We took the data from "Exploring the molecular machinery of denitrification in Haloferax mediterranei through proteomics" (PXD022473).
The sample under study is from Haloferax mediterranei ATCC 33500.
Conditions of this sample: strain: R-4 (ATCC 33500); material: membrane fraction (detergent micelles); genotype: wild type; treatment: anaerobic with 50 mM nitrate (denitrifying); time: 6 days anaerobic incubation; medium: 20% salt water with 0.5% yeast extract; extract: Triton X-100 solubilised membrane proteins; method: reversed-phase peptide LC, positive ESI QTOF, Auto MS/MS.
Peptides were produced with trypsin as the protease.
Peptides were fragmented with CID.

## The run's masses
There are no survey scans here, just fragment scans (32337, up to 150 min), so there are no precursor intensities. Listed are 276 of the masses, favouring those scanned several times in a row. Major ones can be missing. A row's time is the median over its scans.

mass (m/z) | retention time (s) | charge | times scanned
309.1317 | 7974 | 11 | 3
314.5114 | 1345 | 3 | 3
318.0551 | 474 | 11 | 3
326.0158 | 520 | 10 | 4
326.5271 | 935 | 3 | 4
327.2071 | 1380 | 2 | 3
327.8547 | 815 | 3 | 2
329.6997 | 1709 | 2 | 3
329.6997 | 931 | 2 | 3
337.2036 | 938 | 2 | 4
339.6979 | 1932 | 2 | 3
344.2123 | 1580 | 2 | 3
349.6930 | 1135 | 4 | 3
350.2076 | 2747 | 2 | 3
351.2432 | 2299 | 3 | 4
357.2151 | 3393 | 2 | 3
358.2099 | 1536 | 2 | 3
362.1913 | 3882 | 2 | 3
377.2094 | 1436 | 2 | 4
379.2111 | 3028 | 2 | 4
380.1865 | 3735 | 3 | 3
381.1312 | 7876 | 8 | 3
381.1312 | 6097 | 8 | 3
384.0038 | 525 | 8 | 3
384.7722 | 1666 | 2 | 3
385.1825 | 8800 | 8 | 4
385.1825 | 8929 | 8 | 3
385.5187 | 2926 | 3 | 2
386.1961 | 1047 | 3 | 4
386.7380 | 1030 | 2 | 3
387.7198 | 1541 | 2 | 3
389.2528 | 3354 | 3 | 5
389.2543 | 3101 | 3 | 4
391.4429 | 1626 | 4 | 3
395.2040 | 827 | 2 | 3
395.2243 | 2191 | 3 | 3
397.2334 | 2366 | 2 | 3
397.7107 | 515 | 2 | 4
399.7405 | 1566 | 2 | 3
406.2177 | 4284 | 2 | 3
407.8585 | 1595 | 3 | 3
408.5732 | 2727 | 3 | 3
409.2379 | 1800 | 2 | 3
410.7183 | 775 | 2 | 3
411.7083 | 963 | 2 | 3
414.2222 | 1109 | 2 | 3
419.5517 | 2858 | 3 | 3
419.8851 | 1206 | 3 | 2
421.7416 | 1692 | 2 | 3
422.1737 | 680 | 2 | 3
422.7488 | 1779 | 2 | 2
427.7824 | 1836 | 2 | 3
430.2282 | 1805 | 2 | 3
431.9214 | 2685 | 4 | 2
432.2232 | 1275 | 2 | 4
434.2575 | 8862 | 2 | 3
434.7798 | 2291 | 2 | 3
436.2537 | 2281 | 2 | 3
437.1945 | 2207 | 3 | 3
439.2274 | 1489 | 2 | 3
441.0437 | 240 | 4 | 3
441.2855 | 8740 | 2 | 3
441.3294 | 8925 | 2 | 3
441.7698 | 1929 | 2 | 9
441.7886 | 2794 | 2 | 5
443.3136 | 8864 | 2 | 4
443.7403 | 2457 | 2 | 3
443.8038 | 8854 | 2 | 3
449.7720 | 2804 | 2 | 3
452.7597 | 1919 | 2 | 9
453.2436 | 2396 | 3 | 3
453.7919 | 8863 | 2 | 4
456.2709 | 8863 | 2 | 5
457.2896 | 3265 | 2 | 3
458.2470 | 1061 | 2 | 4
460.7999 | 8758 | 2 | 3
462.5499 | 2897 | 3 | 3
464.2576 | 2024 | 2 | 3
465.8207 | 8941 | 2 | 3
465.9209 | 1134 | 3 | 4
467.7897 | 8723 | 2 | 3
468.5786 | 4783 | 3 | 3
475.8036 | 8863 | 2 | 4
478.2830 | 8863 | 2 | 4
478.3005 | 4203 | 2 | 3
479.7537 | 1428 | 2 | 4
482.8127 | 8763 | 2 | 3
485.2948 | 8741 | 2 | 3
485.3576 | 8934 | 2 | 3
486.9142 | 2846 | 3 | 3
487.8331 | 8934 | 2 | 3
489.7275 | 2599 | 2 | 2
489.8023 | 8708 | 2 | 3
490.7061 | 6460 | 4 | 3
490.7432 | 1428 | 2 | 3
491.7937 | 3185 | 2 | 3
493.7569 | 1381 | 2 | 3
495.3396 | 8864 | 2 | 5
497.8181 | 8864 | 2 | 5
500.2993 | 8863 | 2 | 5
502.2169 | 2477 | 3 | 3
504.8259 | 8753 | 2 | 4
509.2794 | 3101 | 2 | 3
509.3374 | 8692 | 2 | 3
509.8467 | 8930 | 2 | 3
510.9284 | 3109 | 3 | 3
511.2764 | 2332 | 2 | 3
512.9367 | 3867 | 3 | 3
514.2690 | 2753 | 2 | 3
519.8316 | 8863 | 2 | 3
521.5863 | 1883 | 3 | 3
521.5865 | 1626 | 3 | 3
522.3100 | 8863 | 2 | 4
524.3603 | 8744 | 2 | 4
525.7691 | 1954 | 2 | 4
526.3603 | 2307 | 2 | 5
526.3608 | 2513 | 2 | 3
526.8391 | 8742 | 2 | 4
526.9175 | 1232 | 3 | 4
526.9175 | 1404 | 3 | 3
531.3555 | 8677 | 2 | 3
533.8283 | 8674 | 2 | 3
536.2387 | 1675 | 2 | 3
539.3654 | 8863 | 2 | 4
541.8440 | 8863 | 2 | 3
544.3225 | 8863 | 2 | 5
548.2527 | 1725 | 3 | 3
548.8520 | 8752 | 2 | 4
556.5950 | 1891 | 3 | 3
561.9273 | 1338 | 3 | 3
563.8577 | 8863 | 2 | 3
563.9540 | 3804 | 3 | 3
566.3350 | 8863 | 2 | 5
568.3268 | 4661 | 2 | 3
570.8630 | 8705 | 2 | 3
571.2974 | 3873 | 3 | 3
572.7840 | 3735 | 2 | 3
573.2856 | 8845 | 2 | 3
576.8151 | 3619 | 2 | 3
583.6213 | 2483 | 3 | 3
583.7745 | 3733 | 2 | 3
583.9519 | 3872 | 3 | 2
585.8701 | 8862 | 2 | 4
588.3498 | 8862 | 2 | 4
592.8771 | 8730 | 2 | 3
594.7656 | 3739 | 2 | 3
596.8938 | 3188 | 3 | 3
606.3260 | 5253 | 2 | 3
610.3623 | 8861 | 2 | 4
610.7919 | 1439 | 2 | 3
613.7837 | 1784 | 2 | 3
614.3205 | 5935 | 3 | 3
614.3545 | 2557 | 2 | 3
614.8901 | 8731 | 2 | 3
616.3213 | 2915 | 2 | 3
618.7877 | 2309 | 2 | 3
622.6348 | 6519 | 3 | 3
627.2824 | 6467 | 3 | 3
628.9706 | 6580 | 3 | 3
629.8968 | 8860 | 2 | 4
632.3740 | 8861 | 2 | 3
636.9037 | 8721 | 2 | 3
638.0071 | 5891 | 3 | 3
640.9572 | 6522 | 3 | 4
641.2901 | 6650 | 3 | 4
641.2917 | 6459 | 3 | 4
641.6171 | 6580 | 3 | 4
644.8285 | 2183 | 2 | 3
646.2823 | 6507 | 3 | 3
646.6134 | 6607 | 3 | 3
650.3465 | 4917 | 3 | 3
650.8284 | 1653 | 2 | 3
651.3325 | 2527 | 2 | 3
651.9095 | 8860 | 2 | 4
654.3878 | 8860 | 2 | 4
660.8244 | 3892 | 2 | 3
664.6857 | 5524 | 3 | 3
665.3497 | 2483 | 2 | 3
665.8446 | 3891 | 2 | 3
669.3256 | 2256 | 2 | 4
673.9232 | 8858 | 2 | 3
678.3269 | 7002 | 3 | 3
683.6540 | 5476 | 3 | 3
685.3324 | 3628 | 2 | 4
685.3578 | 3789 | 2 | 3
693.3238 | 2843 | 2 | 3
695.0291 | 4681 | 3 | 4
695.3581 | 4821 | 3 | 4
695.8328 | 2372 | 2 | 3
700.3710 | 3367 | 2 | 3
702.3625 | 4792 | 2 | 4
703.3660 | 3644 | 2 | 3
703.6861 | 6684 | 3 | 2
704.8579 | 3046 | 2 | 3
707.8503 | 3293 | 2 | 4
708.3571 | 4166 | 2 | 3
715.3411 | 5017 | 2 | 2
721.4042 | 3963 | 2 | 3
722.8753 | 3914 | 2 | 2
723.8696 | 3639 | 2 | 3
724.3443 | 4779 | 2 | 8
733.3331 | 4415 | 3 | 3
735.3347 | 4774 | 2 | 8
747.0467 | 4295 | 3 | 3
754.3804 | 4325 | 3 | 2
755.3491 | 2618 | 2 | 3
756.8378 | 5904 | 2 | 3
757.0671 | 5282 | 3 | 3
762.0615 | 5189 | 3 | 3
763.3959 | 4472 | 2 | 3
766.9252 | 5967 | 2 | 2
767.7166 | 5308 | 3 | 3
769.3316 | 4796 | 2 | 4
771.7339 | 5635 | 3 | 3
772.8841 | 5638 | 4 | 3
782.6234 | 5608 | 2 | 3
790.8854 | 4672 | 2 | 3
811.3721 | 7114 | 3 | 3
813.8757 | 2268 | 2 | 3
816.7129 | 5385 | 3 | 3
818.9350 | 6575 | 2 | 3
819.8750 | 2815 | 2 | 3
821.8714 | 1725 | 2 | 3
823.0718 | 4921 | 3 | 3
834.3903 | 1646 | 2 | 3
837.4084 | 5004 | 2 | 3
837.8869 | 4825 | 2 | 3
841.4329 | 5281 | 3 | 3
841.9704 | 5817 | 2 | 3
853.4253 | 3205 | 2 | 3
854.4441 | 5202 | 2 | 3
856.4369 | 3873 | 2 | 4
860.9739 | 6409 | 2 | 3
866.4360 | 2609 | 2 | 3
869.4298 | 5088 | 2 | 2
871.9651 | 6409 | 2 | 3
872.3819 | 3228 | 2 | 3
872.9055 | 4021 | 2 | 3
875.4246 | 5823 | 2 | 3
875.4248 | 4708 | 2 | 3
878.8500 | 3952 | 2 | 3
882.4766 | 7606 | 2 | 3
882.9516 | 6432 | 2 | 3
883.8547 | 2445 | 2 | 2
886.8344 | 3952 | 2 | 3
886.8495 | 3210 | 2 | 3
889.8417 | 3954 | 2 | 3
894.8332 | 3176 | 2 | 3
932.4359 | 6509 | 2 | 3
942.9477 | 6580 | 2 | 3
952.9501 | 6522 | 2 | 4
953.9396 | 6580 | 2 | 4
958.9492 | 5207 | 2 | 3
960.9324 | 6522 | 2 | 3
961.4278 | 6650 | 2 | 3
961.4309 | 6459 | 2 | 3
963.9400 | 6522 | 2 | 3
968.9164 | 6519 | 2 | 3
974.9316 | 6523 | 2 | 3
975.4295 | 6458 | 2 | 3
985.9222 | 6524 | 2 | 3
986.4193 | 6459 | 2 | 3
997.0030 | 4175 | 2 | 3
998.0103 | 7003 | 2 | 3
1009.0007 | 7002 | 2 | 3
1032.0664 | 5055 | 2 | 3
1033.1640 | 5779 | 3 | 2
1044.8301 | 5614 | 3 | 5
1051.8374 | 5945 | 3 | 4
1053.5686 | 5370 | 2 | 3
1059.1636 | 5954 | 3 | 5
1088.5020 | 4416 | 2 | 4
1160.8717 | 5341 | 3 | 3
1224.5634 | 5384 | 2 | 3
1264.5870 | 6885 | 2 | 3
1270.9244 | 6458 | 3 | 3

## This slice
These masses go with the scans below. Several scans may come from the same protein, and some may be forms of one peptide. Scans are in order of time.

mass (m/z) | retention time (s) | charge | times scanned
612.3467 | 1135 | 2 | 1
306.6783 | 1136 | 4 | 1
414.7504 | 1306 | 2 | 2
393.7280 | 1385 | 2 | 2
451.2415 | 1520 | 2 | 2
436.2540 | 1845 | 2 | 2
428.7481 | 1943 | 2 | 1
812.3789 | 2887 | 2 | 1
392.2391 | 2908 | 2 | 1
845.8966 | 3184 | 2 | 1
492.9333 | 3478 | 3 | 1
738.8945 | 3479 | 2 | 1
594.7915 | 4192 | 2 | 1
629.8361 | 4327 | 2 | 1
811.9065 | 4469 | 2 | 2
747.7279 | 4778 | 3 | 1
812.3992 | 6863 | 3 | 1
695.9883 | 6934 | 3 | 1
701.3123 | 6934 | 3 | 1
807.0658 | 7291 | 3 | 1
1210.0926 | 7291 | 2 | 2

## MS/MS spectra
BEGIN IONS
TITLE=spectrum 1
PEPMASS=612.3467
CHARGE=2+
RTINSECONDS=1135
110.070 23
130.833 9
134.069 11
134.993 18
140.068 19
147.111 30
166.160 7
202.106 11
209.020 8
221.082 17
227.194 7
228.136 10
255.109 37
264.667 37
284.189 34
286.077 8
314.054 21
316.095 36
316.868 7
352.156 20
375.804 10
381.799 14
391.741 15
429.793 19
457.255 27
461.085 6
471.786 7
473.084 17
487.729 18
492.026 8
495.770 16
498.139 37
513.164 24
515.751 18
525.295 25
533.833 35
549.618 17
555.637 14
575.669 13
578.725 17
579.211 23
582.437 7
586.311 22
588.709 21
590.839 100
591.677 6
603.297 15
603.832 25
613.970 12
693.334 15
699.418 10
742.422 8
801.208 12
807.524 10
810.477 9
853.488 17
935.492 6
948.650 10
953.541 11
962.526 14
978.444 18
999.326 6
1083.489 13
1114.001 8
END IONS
Proposed peptide: DRPISLK(+43.01)HSK
Certainty: tentative, 40%
Also possible: other (tentative, 60%)
From: Large ribosomal subunit protein uL22 (rpl22P, I3R7Q4), if the peptide is right
Annotated peaks: 147.111 -> y1 | 742.422 -> y6 | 853.488 -> b7 | 495.770 -> b8^2+ | 255.109 -> b2-17 | 352.156 -> b3-17 | 603.832 -> p-17^2+ | 110.070 -> Imm-H

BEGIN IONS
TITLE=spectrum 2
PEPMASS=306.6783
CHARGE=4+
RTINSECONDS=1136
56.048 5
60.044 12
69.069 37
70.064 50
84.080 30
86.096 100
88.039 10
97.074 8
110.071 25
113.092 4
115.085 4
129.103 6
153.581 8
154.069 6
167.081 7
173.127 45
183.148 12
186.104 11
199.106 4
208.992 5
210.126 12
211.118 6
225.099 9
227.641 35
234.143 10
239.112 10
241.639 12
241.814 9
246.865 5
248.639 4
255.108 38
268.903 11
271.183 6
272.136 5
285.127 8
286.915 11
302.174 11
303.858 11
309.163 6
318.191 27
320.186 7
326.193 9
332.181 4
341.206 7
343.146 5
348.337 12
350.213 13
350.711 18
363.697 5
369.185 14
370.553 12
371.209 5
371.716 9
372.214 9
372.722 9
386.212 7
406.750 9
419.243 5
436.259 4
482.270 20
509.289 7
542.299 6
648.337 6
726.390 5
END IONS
Proposed peptide: DRPISLK(+43.01)HSK
Certainty: good, 85%
Also possible: other (speculative, 15%)
From: Large ribosomal subunit protein uL22 (rpl22P, I3R7Q4)
Annotated peaks: 234.143 -> y2 | 371.209 -> y3 | 186.104 -> y3^2+ | 542.299 -> y4 | 371.716 -> y6^2+ | 318.191 -> y8^3+ | 272.136 -> b2 | 369.185 -> b3 | 482.270 -> b4 | 241.639 -> b4^2+ | 129.103 -> y1-18 | 419.243 -> y7-18^2+ | 255.108 -> b2-17 | 88.039 -> a1 | 302.174 -> p-18^4+ | 225.099 -> HS internal | 60.044 -> Imm-S | 70.064 -> Imm-P | 84.080 -> Imm-K-17 | 86.096 -> Imm-L/I | 110.071 -> Imm-H

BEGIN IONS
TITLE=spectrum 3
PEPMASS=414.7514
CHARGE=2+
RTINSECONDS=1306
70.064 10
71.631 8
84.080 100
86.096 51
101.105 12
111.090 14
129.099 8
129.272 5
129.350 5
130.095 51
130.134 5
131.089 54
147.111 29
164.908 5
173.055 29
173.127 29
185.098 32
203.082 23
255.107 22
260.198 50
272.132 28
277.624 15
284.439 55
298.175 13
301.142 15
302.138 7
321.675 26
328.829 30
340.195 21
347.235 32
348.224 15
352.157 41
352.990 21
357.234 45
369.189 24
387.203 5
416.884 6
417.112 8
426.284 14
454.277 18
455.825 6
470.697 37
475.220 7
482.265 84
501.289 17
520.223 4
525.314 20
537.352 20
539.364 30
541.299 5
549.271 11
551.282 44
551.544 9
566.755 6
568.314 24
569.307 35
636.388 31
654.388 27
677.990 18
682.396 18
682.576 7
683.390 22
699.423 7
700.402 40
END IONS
Against scan 2, the neutral mass is about 395.20 Da lighter. Recurring here: that scan's b2, b3 and b4.
Proposed peptide: DRPISLK
Certainty: firm, 98%
From: Large ribosomal subunit protein uL22 (rpl22P, I3R7Q4)
Annotated peaks: 147.111 -> y1 | 260.198 -> y2 | 347.235 -> y3 | 357.234 -> y6^2+ | 272.132 -> b2 | 369.189 -> b3 | 482.265 -> b4 | 569.307 -> b5 | 682.396 -> b6 | 539.364 -> y5-18 | 255.107 -> b2-17 | 352.157 -> b3-17 | 454.277 -> a4 | 298.175 -> PIS internal | 70.064 -> Imm-P | 84.080 -> Imm-K-17 | 86.096 -> Imm-L/I

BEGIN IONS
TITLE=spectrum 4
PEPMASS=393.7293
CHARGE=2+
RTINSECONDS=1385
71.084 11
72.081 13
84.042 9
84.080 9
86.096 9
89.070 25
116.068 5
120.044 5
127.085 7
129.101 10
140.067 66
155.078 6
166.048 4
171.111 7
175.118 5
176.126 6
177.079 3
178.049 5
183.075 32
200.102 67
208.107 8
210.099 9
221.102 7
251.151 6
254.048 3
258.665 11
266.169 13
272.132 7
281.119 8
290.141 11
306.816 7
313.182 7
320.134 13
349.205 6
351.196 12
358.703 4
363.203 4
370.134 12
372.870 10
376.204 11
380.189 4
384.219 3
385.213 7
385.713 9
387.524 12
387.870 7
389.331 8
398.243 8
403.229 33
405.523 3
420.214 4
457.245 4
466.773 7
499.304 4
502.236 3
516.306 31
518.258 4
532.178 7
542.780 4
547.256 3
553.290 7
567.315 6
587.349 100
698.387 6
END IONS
Proposed peptide: AQALIDR
Certainty: firm, 99%
From: Preprotein translocase subunit TatC (tatC2, I3R115)
Annotated peaks: 175.118 -> y1 | 290.141 -> y2 | 403.229 -> y3 | 516.306 -> y4 | 258.665 -> y4^2+ | 587.349 -> y5 | 200.102 -> b2 | 384.219 -> b4 | 272.132 -> y2-18 | 698.387 -> y6-17 | 349.205 -> y6-18^2+ | 183.075 -> b2-17 | 385.213 -> p-17^2+ | 313.182 -> QAL internal | 86.096 -> Imm-L/I

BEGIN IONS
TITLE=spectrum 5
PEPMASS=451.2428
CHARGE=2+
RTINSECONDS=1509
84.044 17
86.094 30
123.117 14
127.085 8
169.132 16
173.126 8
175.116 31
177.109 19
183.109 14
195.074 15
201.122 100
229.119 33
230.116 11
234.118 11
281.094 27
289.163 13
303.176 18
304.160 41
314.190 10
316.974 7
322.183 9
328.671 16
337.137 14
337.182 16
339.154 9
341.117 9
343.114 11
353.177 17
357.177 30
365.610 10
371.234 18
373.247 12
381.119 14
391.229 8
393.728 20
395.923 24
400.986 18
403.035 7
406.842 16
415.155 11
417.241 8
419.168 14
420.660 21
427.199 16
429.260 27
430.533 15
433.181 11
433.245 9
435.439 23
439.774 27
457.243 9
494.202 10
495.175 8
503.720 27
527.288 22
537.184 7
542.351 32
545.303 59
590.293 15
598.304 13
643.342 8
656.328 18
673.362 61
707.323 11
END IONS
Proposed peptide: DIQQIER
Certainty: firm, 99%
From: Preprotein translocase subunit TatC (tatC2, I3R115)
Annotated peaks: 175.116 -> y1 | 304.160 -> y2 | 417.241 -> y3 | 545.303 -> y4 | 673.362 -> y5 | 337.182 -> y5^2+ | 393.728 -> y6^2+ | 229.119 -> b2 | 357.177 -> b3 | 527.288 -> y4-18 | 656.328 -> y5-17 | 328.671 -> y5-17^2+ | 201.122 -> a2 | 84.044 -> Imm-E-18 | 86.094 -> Imm-L/I

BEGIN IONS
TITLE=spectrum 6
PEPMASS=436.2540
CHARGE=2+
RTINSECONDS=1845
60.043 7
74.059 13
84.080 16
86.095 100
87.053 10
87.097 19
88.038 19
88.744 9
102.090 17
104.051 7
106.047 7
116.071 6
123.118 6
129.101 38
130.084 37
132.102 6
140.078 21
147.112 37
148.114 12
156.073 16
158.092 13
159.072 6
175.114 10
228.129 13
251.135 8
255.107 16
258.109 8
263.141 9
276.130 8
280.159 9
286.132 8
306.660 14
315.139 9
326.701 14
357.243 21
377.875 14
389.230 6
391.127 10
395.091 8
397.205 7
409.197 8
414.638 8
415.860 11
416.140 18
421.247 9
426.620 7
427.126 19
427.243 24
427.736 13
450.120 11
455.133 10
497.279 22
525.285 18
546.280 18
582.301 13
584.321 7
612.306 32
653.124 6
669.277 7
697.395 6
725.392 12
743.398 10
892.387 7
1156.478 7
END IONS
Against scan 3, this peptide measures about 43.01 Da heavier. Shared peaks include that scan's y1 and y6^2+. Moved by the same mass: scan 3's b2 to 315.139, b5 to 612.306, b6 to 725.392.
Proposed peptide: (+43.01)-DRPISLK
Certainty: tentative, 55%
Also possible: other (tentative, 45%)
From: Large ribosomal subunit protein uL22 (rpl22P, I3R7Q4), if the peptide is right
Annotated peaks: 147.112 -> y1 | 357.243 -> y6^2+ | 315.139 -> b2 | 525.285 -> b4 | 263.141 -> b4^2+ | 612.306 -> b5 | 306.660 -> b5^2+ | 725.392 -> b6 | 129.101 -> y1-18 | 130.084 -> y1-17 | 497.279 -> a4 | 697.395 -> a6 | 427.243 -> p-18^2+ | 427.736 -> p-17^2+ | 60.043 -> Imm-S | 84.080 -> Imm-K-17 | 86.095 -> Imm-L/I | 88.038 -> Imm-D | 87.097 -> Imm-L/I iso1

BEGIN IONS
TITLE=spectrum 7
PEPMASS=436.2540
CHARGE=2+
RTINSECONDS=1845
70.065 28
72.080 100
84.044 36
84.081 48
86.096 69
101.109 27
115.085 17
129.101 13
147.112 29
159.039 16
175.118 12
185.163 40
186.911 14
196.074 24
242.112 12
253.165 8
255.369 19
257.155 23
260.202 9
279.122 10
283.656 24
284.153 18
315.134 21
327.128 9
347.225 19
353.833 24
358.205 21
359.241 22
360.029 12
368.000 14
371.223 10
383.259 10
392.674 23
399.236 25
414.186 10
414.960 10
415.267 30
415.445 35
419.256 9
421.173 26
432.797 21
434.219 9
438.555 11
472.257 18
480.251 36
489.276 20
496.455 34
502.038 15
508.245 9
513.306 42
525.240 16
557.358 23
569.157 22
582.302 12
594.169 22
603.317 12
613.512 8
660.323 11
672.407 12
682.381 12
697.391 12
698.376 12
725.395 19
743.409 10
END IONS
Proposed peptide: (+43.01)-DRPISLK
Certainty: tentative, 50%
Also possible: other (tentative, 50%)
From: Large ribosomal subunit protein uL22 (rpl22P, I3R7Q4), if the peptide is right
Annotated peaks: 147.112 -> y1 | 260.202 -> y2 | 347.225 -> y3 | 557.358 -> y5 | 159.039 -> b1 | 315.134 -> b2 | 725.395 -> b6 | 129.101 -> y1-18 | 508.245 -> b4-17 | 697.391 -> a6 | 70.065 -> Imm-P | 84.081 -> Imm-K-17 | 86.096 -> Imm-L/I

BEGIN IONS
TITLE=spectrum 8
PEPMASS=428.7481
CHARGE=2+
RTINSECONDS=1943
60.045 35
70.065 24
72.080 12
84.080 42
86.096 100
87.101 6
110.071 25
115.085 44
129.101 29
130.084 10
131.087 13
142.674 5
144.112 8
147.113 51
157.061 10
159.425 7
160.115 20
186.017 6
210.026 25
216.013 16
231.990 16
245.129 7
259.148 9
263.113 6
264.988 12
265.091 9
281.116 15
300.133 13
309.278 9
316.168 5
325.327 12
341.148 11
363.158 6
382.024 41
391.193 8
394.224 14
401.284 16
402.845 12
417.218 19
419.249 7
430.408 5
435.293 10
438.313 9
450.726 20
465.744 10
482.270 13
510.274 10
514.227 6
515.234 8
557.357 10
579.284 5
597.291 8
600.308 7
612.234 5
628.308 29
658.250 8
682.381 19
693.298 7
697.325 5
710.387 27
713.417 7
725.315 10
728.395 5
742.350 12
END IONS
Proposed peptide: (+27.99)-DRPISLK
Certainty: tentative, 45%
Also possible: DRPIS(+27.99)LK (speculative, 10%); other (tentative, 45%)
From: Large ribosomal subunit protein uL22 (rpl22P, I3R7Q4), if the peptide is right
Annotated peaks (first sequence): 147.113 -> y1 | 557.357 -> y5 | 300.133 -> b2 | 510.274 -> b4 | 597.291 -> b5 | 710.387 -> b6 | 129.101 -> y1-18 | 130.084 -> y1-17 | 579.284 -> b5-18 | 482.270 -> a4 | 60.045 -> Imm-S | 70.065 -> Imm-P | 84.080 -> Imm-K-17 | 86.096 -> Imm-L/I

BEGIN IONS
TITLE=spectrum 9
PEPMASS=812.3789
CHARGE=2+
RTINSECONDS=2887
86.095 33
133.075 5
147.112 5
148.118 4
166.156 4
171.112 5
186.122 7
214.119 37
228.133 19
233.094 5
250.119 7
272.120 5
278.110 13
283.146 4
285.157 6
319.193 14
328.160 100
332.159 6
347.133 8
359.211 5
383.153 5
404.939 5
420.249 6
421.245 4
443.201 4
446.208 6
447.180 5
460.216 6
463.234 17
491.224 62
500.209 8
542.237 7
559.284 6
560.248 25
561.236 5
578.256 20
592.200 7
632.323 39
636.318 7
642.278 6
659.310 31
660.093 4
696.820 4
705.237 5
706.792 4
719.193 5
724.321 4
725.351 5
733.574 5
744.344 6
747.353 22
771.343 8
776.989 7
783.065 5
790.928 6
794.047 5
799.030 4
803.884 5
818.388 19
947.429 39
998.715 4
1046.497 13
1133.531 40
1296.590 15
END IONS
Proposed peptide: (+43.01)-GINYSVEADPDTTAK
Certainty: good, 90%
From: Large ribosomal subunit protein uL22 (rpl22P, I3R7Q4)
Annotated peaks: 147.112 -> y1 | 319.193 -> y3 | 420.249 -> y4 | 632.323 -> y6 | 747.353 -> y7 | 818.388 -> y8 | 947.429 -> y9 | 1046.497 -> y10 | 1133.531 -> y11 | 1296.590 -> y12 | 214.119 -> b2 | 328.160 -> b3 | 491.224 -> b4 | 578.256 -> b5 | 696.820 -> y13-18^2+ | 560.248 -> b5-18 | 659.310 -> b6-18 | 186.122 -> a2 | 228.133 -> IN internal | 86.095 -> Imm-L/I

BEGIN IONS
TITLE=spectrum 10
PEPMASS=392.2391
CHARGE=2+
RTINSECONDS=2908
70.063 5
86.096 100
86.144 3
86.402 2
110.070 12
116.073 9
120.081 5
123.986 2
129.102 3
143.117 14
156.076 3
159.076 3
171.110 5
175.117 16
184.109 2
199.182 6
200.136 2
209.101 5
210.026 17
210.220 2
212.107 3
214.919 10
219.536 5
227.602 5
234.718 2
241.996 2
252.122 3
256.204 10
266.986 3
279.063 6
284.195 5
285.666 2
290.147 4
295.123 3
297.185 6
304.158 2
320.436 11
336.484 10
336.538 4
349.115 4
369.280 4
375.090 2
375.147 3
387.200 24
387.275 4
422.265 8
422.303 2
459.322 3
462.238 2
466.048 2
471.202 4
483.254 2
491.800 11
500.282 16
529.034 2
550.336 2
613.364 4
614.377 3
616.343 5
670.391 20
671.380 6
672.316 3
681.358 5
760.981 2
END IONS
Proposed peptide: IGILPDR
Certainty: firm, 99%
From: ABC transporter ATP-binding protein (nosF-2, I3RA47)
Annotated peaks: 175.117 -> y1 | 290.147 -> y2 | 387.200 -> y3 | 500.282 -> y4 | 613.364 -> y5 | 670.391 -> y6 | 171.110 -> b2 | 284.195 -> b3 | 483.254 -> y4-17 | 143.117 -> a2 | 256.204 -> a3 | 70.063 -> Imm-P | 86.096 -> Imm-L/I

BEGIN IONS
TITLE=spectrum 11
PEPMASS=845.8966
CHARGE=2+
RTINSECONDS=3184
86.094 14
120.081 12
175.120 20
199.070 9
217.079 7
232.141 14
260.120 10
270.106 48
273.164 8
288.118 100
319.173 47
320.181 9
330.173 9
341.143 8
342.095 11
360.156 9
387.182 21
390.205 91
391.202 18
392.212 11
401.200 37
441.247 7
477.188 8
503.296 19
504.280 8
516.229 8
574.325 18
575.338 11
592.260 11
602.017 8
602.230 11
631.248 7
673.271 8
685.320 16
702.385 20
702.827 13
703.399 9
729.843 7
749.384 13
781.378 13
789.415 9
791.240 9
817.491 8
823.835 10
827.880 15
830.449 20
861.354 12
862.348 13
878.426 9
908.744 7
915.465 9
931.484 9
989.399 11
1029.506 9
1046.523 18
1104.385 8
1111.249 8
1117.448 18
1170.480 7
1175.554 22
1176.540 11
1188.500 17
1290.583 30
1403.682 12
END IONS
Proposed peptide: (+42.01)-SSALDEDTQQAIASGR
Certainty: firm, 99%
From: Preprotein translocase subunit TatC (tatC2, I3R115)
Annotated peaks: 175.120 -> y1 | 232.141 -> y2 | 319.173 -> y3 | 390.205 -> y4 | 503.296 -> y5 | 574.325 -> y6 | 702.385 -> y7 | 830.449 -> y8 | 931.484 -> y9 | 1046.523 -> y10 | 1175.554 -> y11 | 1290.583 -> y12 | 1403.682 -> y13 | 781.378 -> y15^2+ | 217.079 -> b2 | 288.118 -> b3 | 401.200 -> b4 | 516.229 -> b5 | 861.354 -> b8 | 989.399 -> b9 | 1117.448 -> b10 | 1188.500 -> b11 | 1029.506 -> y10-17 | 199.070 -> b2-18 | 270.106 -> b3-18 | 1170.480 -> b11-18 | 260.120 -> a3 | 441.247 -> QQAI internal | 86.094 -> Imm-L/I

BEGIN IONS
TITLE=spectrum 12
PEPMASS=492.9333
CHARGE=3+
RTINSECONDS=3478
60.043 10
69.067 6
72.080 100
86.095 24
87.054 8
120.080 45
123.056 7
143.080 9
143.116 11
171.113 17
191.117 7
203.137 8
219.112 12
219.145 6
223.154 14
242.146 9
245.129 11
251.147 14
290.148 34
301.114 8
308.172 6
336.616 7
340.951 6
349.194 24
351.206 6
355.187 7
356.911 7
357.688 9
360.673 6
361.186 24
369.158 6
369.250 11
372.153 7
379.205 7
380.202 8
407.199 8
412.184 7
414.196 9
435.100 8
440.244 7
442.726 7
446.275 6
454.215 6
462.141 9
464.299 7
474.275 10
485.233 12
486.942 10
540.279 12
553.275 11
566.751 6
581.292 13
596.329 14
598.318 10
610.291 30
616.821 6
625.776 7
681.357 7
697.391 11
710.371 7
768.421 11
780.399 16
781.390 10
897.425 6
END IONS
Proposed peptide: LANDALVAVGSQYR
Certainty: firm, 99%
From: Preprotein translocase subunit TatC (tatC2, I3R115)
Annotated peaks: 553.275 -> y4 | 610.291 -> y5 | 355.187 -> y6^2+ | 780.399 -> y7 | 440.244 -> y8^2+ | 414.196 -> b4 | 485.233 -> b5 | 598.318 -> b6 | 697.391 -> b7 | 768.421 -> b8 | 581.292 -> b6-17 | 301.114 -> AND internal | 372.153 -> ANDA internal | 60.043 -> Imm-S | 72.080 -> Imm-V | 86.095 -> Imm-L/I | 87.054 -> Imm-N

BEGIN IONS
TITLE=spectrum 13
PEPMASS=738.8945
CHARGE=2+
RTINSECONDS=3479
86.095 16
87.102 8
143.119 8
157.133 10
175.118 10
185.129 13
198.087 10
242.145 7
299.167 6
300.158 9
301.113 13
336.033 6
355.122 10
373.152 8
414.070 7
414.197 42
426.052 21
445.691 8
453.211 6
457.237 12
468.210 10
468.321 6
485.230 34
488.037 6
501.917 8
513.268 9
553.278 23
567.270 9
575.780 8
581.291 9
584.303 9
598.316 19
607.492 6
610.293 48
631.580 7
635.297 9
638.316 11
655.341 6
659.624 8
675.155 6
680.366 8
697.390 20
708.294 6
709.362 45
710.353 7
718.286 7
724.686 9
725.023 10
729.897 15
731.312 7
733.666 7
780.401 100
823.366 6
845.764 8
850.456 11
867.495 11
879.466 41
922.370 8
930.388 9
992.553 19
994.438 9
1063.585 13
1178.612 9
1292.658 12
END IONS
The same neutral mass as scan 12, in a different charge state and at about the same time. The peaks in common include that scan's b4, b5, b6, b7, y4, y5 and y7.
Proposed peptide: LANDALVAVGSQYR
Certainty: firm, 99%
From: Preprotein translocase subunit TatC (tatC2, I3R115)
Annotated peaks: 175.118 -> y1 | 553.278 -> y4 | 610.293 -> y5 | 709.362 -> y6 | 780.401 -> y7 | 879.466 -> y8 | 992.553 -> y9 | 1063.585 -> y10 | 1178.612 -> y11 | 1292.658 -> y12 | 185.129 -> b2 | 299.167 -> b3 | 414.197 -> b4 | 485.230 -> b5 | 598.316 -> b6 | 697.390 -> b7 | 867.495 -> b9 | 638.316 -> y12-17^2+ | 468.210 -> b5-17 | 581.291 -> b6-17 | 680.366 -> b7-17 | 850.456 -> b9-17 | 157.133 -> a2 | 457.237 -> a5 | 729.897 -> p-18^2+ | 301.113 -> AND internal | 86.095 -> Imm-L/I

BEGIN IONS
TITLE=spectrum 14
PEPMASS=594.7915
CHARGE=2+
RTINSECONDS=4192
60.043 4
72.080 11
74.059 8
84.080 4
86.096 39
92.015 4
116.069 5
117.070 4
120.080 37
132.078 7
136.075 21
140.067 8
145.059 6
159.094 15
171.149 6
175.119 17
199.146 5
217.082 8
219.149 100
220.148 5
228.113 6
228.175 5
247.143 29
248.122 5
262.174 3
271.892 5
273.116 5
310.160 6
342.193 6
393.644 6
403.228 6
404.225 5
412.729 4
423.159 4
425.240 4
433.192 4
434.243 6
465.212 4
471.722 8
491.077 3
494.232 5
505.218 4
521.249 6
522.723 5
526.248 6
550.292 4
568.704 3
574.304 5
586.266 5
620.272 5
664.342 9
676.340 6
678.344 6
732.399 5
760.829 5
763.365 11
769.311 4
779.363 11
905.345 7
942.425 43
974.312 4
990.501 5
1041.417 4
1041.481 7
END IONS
Proposed peptide: FVYDNFLDR
Certainty: firm, 99%
From: Preprotein translocase subunit TatC (tatC2, I3R115)
Annotated peaks: 175.119 -> y1 | 403.228 -> y3 | 550.292 -> y4 | 664.342 -> y5 | 779.363 -> y6 | 942.425 -> y7 | 471.722 -> y7^2+ | 1041.481 -> y8 | 521.249 -> y8^2+ | 247.143 -> b2 | 273.116 -> y2-17 | 769.311 -> b6-17 | 219.149 -> a2 | 586.266 -> p-17^2+ | 72.080 -> Imm-V | 86.096 -> Imm-L/I | 120.080 -> Imm-F | 136.075 -> Imm-Y

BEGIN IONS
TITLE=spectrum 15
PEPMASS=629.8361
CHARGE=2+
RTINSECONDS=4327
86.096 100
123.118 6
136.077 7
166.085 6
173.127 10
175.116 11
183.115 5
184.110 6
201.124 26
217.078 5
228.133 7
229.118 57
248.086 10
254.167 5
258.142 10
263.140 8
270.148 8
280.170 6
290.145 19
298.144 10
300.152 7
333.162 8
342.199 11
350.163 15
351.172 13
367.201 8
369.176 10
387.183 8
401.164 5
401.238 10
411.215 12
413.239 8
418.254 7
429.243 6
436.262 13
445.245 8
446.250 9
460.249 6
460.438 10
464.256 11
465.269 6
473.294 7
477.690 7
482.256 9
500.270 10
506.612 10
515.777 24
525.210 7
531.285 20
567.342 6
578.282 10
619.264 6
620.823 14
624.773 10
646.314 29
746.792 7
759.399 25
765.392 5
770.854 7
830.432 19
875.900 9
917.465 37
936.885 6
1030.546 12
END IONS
Proposed peptide: LDLSALDADGIR
Certainty: firm, 99%
From: Preprotein translocase subunit TatC (tatC2, I3R115)
Annotated peaks: 175.116 -> y1 | 460.249 -> y4 | 531.285 -> y5 | 646.314 -> y6 | 759.399 -> y7 | 830.432 -> y8 | 917.465 -> y9 | 1030.546 -> y10 | 515.777 -> y10^2+ | 229.118 -> b2 | 342.199 -> b3 | 500.270 -> b5 | 482.256 -> b5-18 | 201.124 -> a2 | 620.823 -> p-18^2+ | 300.152 -> ALD internal | 387.183 -> DLSA internal | 86.096 -> Imm-L/I

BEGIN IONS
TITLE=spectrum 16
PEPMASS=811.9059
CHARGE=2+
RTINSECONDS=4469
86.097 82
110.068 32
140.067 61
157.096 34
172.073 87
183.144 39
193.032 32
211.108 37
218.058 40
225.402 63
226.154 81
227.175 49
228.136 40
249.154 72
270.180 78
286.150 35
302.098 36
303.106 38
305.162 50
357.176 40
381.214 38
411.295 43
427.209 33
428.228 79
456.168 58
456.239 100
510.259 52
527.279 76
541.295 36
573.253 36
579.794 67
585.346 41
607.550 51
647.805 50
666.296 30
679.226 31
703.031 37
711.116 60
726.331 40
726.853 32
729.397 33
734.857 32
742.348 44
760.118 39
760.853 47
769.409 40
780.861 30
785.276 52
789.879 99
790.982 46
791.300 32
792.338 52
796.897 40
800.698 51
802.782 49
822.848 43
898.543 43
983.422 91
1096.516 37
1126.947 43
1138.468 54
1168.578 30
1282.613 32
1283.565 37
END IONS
Proposed peptide: VGLADAIDADTAEFSK
Certainty: good, 90%
From: ABC transporter ATP-binding protein (nosF-2, I3RA47)
Annotated peaks: 381.214 -> y3 | 510.259 -> y4 | 983.422 -> y9 | 1096.516 -> y10 | 157.096 -> b2 | 270.180 -> b3 | 456.239 -> b5 | 527.279 -> b6 | 86.097 -> Imm-L/I

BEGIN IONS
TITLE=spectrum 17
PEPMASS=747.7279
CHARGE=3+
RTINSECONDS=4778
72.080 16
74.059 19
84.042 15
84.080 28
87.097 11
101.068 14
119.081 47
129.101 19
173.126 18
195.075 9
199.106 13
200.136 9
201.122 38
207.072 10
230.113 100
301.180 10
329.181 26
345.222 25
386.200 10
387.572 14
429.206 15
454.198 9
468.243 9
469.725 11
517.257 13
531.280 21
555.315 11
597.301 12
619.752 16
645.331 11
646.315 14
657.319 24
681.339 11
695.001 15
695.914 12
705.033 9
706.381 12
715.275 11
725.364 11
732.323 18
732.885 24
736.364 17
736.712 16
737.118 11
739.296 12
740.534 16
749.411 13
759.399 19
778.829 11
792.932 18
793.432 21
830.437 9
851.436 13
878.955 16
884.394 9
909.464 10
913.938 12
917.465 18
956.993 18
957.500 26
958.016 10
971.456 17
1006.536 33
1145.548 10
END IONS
Compared with scan 15, this peptide measures about 982.50 Da heavier. The peaks in common include scan 15's y5, y6, y7, y8 and y9.
Proposed peptide: TQVGVGDPTKLDLSALDADGIR
Certainty: firm, 99%
From: Preprotein translocase subunit TatC (tatC2, I3R115)
Annotated peaks: 345.222 -> y3 | 531.280 -> y5 | 646.315 -> y6 | 759.399 -> y7 | 830.437 -> y8 | 917.465 -> y9 | 792.932 -> y15^2+ | 878.955 -> y17^2+ | 956.993 -> y19^2+ | 1006.536 -> y20^2+ | 230.113 -> b2 | 329.181 -> b3 | 386.200 -> b4 | 657.319 -> b7 | 706.381 -> b14^2+ | 468.243 -> b5-17 | 736.364 -> b8-18 | 732.885 -> b15-18^2+ | 74.059 -> a1 | 173.126 -> LS-28 internal | 199.106 -> PT internal | 201.122 -> LS internal | 555.315 -> PTKLD internal | 72.080 -> Imm-V | 84.080 -> Imm-K-17 | 793.432 -> y15^2+ iso1 | 957.500 -> y19^2+ iso1

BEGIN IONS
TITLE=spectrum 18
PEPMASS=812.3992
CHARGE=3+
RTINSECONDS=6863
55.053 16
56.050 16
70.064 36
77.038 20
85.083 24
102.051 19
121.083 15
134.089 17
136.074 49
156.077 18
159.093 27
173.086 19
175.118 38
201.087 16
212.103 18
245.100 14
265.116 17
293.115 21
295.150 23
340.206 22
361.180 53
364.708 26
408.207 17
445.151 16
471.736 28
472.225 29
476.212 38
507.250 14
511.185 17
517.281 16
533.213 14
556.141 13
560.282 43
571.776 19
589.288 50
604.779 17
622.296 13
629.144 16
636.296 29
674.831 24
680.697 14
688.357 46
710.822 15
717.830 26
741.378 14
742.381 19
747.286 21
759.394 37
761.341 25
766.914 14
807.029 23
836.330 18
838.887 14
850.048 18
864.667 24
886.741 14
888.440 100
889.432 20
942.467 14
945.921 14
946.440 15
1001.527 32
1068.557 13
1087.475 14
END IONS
Proposed peptide: (+43.01)-AIKGM(+15.99)PVADAEEYLEAVIDGER
Certainty: tentative, 55%
Also possible: AIK(+43.01)GM(+15.99)PVADAEEYLEAVIDGER (speculative, 25%); other (speculative, 20%)
From: Large ribosomal subunit protein uL22 (rpl22P, I3R7Q4), if the peptide is right
Annotated peaks (first sequence): 175.118 -> y1 | 361.180 -> y3 | 476.212 -> y4 | 589.288 -> y5 | 295.150 -> y5^2+ | 688.357 -> y6 | 759.394 -> y7 | 888.440 -> y8 | 1001.527 -> y9 | 560.282 -> b5 | 942.467 -> b9 | 471.736 -> b9^2+ | 507.250 -> b10^2+ | 571.776 -> b11^2+ | 636.296 -> b12^2+ | 717.830 -> b13^2+ | 838.887 -> b15^2+ | 741.378 -> y7-18 | 201.087 -> AE internal | 445.151 -> DAEE internal | 70.064 -> Imm-P | 136.074 -> Imm-Y

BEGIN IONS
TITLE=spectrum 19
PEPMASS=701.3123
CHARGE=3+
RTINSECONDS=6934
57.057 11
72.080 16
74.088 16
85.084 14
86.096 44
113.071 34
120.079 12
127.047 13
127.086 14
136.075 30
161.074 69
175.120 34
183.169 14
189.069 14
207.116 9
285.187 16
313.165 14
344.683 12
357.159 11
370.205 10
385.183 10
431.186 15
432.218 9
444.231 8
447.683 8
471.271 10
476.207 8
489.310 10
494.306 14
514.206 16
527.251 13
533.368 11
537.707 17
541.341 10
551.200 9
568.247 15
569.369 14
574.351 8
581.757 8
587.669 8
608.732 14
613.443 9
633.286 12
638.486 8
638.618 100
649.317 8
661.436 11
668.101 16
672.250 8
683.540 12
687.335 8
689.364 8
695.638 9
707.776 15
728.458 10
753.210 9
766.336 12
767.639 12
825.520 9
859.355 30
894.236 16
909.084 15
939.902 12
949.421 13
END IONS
Proposed peptide: unidentified

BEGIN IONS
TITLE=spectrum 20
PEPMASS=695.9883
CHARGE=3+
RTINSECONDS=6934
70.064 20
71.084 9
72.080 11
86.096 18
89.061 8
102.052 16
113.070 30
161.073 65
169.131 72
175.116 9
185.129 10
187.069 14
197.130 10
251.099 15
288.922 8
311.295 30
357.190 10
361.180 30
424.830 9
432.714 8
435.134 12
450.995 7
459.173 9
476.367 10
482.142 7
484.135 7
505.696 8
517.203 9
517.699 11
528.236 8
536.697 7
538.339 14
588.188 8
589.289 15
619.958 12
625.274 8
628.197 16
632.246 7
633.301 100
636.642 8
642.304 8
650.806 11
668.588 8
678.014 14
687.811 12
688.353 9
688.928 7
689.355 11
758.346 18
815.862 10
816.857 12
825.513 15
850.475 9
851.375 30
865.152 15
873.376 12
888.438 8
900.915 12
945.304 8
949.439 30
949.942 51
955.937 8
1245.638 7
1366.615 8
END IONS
Proposed peptide: GMPVADAEEYLEAVIDGER + a sodium ion in place of a proton (+21.982 Da) (site open)
Certainty: good, 90%
From: Large ribosomal subunit protein uL22 (rpl22P, I3R7Q4)
Annotated peaks: 175.116 -> y1 | 361.180 -> y3 | 589.289 -> y5 | 688.353 -> y6 | 888.438 -> y8 | 758.346 -> y13^2+ | 815.862 -> y14^2+ | 851.375 -> y15^2+ | 900.915 -> y16^2+ | 949.439 -> y17^2+ | 459.173 -> y4-17 | 161.073 -> a2 | 70.064 -> Imm-P | 72.080 -> Imm-V | 86.096 -> Imm-L/I | 949.942 -> y17^2+ iso1

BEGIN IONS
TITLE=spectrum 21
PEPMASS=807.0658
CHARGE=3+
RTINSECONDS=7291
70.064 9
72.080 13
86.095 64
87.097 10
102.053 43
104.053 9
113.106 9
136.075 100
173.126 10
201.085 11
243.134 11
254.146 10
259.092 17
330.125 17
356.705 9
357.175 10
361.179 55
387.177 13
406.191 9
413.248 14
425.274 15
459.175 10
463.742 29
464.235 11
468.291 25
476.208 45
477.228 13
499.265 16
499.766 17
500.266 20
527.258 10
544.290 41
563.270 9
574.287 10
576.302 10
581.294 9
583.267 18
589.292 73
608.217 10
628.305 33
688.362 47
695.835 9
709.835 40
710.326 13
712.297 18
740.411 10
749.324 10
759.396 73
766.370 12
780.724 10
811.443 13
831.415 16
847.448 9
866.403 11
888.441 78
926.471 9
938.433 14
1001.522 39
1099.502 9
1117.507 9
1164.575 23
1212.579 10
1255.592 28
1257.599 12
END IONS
Relative to scan 20, this peptide measures about 333.23 Da heavier. The peaks in common include scan 20's y3, y5, y6 and y8.
Proposed peptide: (+43.01)-AIKGMPVADAEEYLEAVIDGER
Certainty: fair, 65%
Also possible: AIK(+43.01)GMPVADAEEYLEAVIDGER (speculative, 15%); other (speculative, 20%)
From: Large ribosomal subunit protein uL22 (rpl22P, I3R7Q4), if the peptide is right
Annotated peaks (first sequence): 361.179 -> y3 | 476.208 -> y4 | 589.292 -> y5 | 688.362 -> y6 | 759.396 -> y7 | 888.441 -> y8 | 1001.522 -> y9 | 1164.575 -> y10 | 413.248 -> b4 | 544.290 -> b5 | 740.411 -> b7 | 811.443 -> b8 | 926.471 -> b9 | 463.742 -> b9^2+ | 499.265 -> b10^2+ | 1255.592 -> b12 | 628.305 -> b12^2+ | 709.835 -> b13^2+ | 766.370 -> b14^2+ | 866.403 -> b16^2+ | 459.175 -> y4-17 | 574.287 -> y10-17^2+ | 527.258 -> b5-17 | 201.085 -> AE internal | 243.134 -> LE internal | 259.092 -> EE internal | 357.175 -> VADA internal | 583.267 -> PVADAE internal | 70.064 -> Imm-P | 72.080 -> Imm-V | 86.095 -> Imm-L/I | 102.053 -> Imm-E | 104.053 -> Imm-M | 136.075 -> Imm-Y | 87.097 -> Imm-L/I iso1 | 499.766 -> b10^2+ iso1 | 500.266 -> b10^2+ iso2

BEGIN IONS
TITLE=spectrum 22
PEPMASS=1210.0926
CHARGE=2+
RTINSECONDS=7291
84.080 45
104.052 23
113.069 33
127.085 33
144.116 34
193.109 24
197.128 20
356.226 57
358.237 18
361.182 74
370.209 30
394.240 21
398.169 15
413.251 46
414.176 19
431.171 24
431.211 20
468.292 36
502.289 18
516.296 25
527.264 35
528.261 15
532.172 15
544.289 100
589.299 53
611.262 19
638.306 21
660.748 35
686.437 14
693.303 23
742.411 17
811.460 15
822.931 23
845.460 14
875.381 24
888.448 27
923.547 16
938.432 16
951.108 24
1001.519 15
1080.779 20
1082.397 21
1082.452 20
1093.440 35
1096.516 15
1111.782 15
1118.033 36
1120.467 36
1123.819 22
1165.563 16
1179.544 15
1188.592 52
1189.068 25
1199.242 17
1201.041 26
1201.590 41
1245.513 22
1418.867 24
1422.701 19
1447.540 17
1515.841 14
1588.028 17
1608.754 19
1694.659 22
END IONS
Proposed peptide: AIK(+43.01)GMPVADAEEYLEAVIDGER
Certainty: tentative, 40%
Also possible: other (tentative, 60%)
From: Large ribosomal subunit protein uL22 (rpl22P, I3R7Q4), if the peptide is right
Annotated peaks: 361.182 -> y3 | 589.299 -> y5 | 888.448 -> y8 | 1001.519 -> y9 | 1422.701 -> y12 | 1608.754 -> y14 | 1118.033 -> y20^2+ | 356.226 -> b3 | 413.251 -> b4 | 544.289 -> b5 | 811.460 -> b8 | 638.306 -> y11-18^2+ | 1165.563 -> y21-18^2+ | 527.264 -> b5-17 | 516.296 -> a5 | 1201.590 -> p-17^2+ | 104.052 -> Imm-M

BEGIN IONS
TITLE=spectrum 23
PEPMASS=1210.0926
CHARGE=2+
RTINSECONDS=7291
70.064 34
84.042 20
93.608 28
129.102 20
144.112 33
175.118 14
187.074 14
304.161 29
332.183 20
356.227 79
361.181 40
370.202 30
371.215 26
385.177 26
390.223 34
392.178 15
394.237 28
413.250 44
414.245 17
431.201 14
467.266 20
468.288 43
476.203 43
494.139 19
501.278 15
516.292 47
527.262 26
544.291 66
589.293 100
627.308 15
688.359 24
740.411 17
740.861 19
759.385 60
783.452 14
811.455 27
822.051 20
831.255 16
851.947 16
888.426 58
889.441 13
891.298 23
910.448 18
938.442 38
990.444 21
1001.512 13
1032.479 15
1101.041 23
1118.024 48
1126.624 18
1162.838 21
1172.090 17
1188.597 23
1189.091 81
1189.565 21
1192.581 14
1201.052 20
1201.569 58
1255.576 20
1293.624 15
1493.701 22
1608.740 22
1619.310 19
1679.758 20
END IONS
Relative to scan 20, the neutral mass is about 333.23 Da heavier. Recurring here: scan 20's y1, y3, y5, y6 and y8.
Proposed peptide: AIK(+43.01)GMPVADAEEYLEAVIDGER
Certainty: good, 90%
From: Large ribosomal subunit protein uL22 (rpl22P, I3R7Q4)
Annotated peaks: 175.118 -> y1 | 304.161 -> y2 | 361.181 -> y3 | 476.203 -> y4 | 589.293 -> y5 | 688.359 -> y6 | 759.385 -> y7 | 888.426 -> y8 | 1001.512 -> y9 | 1293.624 -> y11 | 1493.701 -> y13 | 1608.740 -> y14 | 1679.758 -> y15 | 938.442 -> y17^2+ | 1032.479 -> y19^2+ | 1118.024 -> y20^2+ | 356.227 -> b3 | 413.250 -> b4 | 544.291 -> b5 | 740.411 -> b7 | 811.455 -> b8 | 1255.576 -> b12 | 527.262 -> b5-17 | 516.292 -> a5 | 783.452 -> a8 | 1201.569 -> p-17^2+ | 70.064 -> Imm-P | 84.042 -> Imm-E-18

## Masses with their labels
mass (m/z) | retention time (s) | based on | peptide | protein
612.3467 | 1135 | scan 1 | DRPISLK(+43.01)HSK (only a guess) | rpl22P, if the peptide is right
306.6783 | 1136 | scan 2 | DRPISLK(+43.01)HSK | rpl22P
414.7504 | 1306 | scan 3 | DRPISLK | rpl22P
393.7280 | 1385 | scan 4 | AQALIDR | tatC2
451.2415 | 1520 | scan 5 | DIQQIER | tatC2
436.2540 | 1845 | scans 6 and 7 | (+43.01)-DRPISLK (uncertain) | rpl22P, if the peptide is right
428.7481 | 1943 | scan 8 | (+27.99)-DRPISLK (only a guess) | rpl22P, if the peptide is right
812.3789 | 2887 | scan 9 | (+43.01)-GINYSVEADPDTTAK | rpl22P
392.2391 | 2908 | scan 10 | IGILPDR | nosF-2
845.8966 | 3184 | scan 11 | (+42.01)-SSALDEDTQQAIASGR | tatC2
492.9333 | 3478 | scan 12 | LANDALVAVGSQYR | tatC2
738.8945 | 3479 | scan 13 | LANDALVAVGSQYR | tatC2
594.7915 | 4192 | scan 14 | FVYDNFLDR | tatC2
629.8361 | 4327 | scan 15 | LDLSALDADGIR | tatC2
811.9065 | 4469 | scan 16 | VGLADAIDADTAEFSK | nosF-2
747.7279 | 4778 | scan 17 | TQVGVGDPTKLDLSALDADGIR | tatC2
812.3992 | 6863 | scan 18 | (+43.01)-AIKGM(+15.99)PVADAEEYLEAVIDGER (uncertain) | rpl22P, if the peptide is right
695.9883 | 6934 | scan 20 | GMPVADAEEYLEAVIDGER plus a sodium ion in place of a proton (+21.982 Da), site not determined | rpl22P
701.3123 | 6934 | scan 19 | unknown | -
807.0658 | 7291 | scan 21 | (+43.01)-AIKGMPVADAEEYLEAVIDGER (uncertain) | rpl22P, if the peptide is right
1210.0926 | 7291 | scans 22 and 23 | AIK(+43.01)GMPVADAEEYLEAVIDGER | rpl22P

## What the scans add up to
- Scans 2, 3, 9, 20 and 23: 5 peptides of Large ribosomal subunit protein uL22 (rpl22P, I3R7Q4). These scans cover residues 2-16, 21-30 and 35-56 of its 153 residues. Scans 1, 6, 7, 8, 18, 21 and 22 may belong here too.
- Scans 4, 5, 11, 12, 13, 14, 15 and 17: 7 peptides of Preprotein translocase subunit TatC (tatC2, I3R115). These scans cover residues 2-17, 302-315, 348-376, 407-413 and 502-510 of its 717 residues.
- Scans 10 and 16: 2 peptides of ABC transporter ATP-binding protein (nosF-2, I3RA47). These scans cover residues 82-88 and 121-136 of its 251 residues.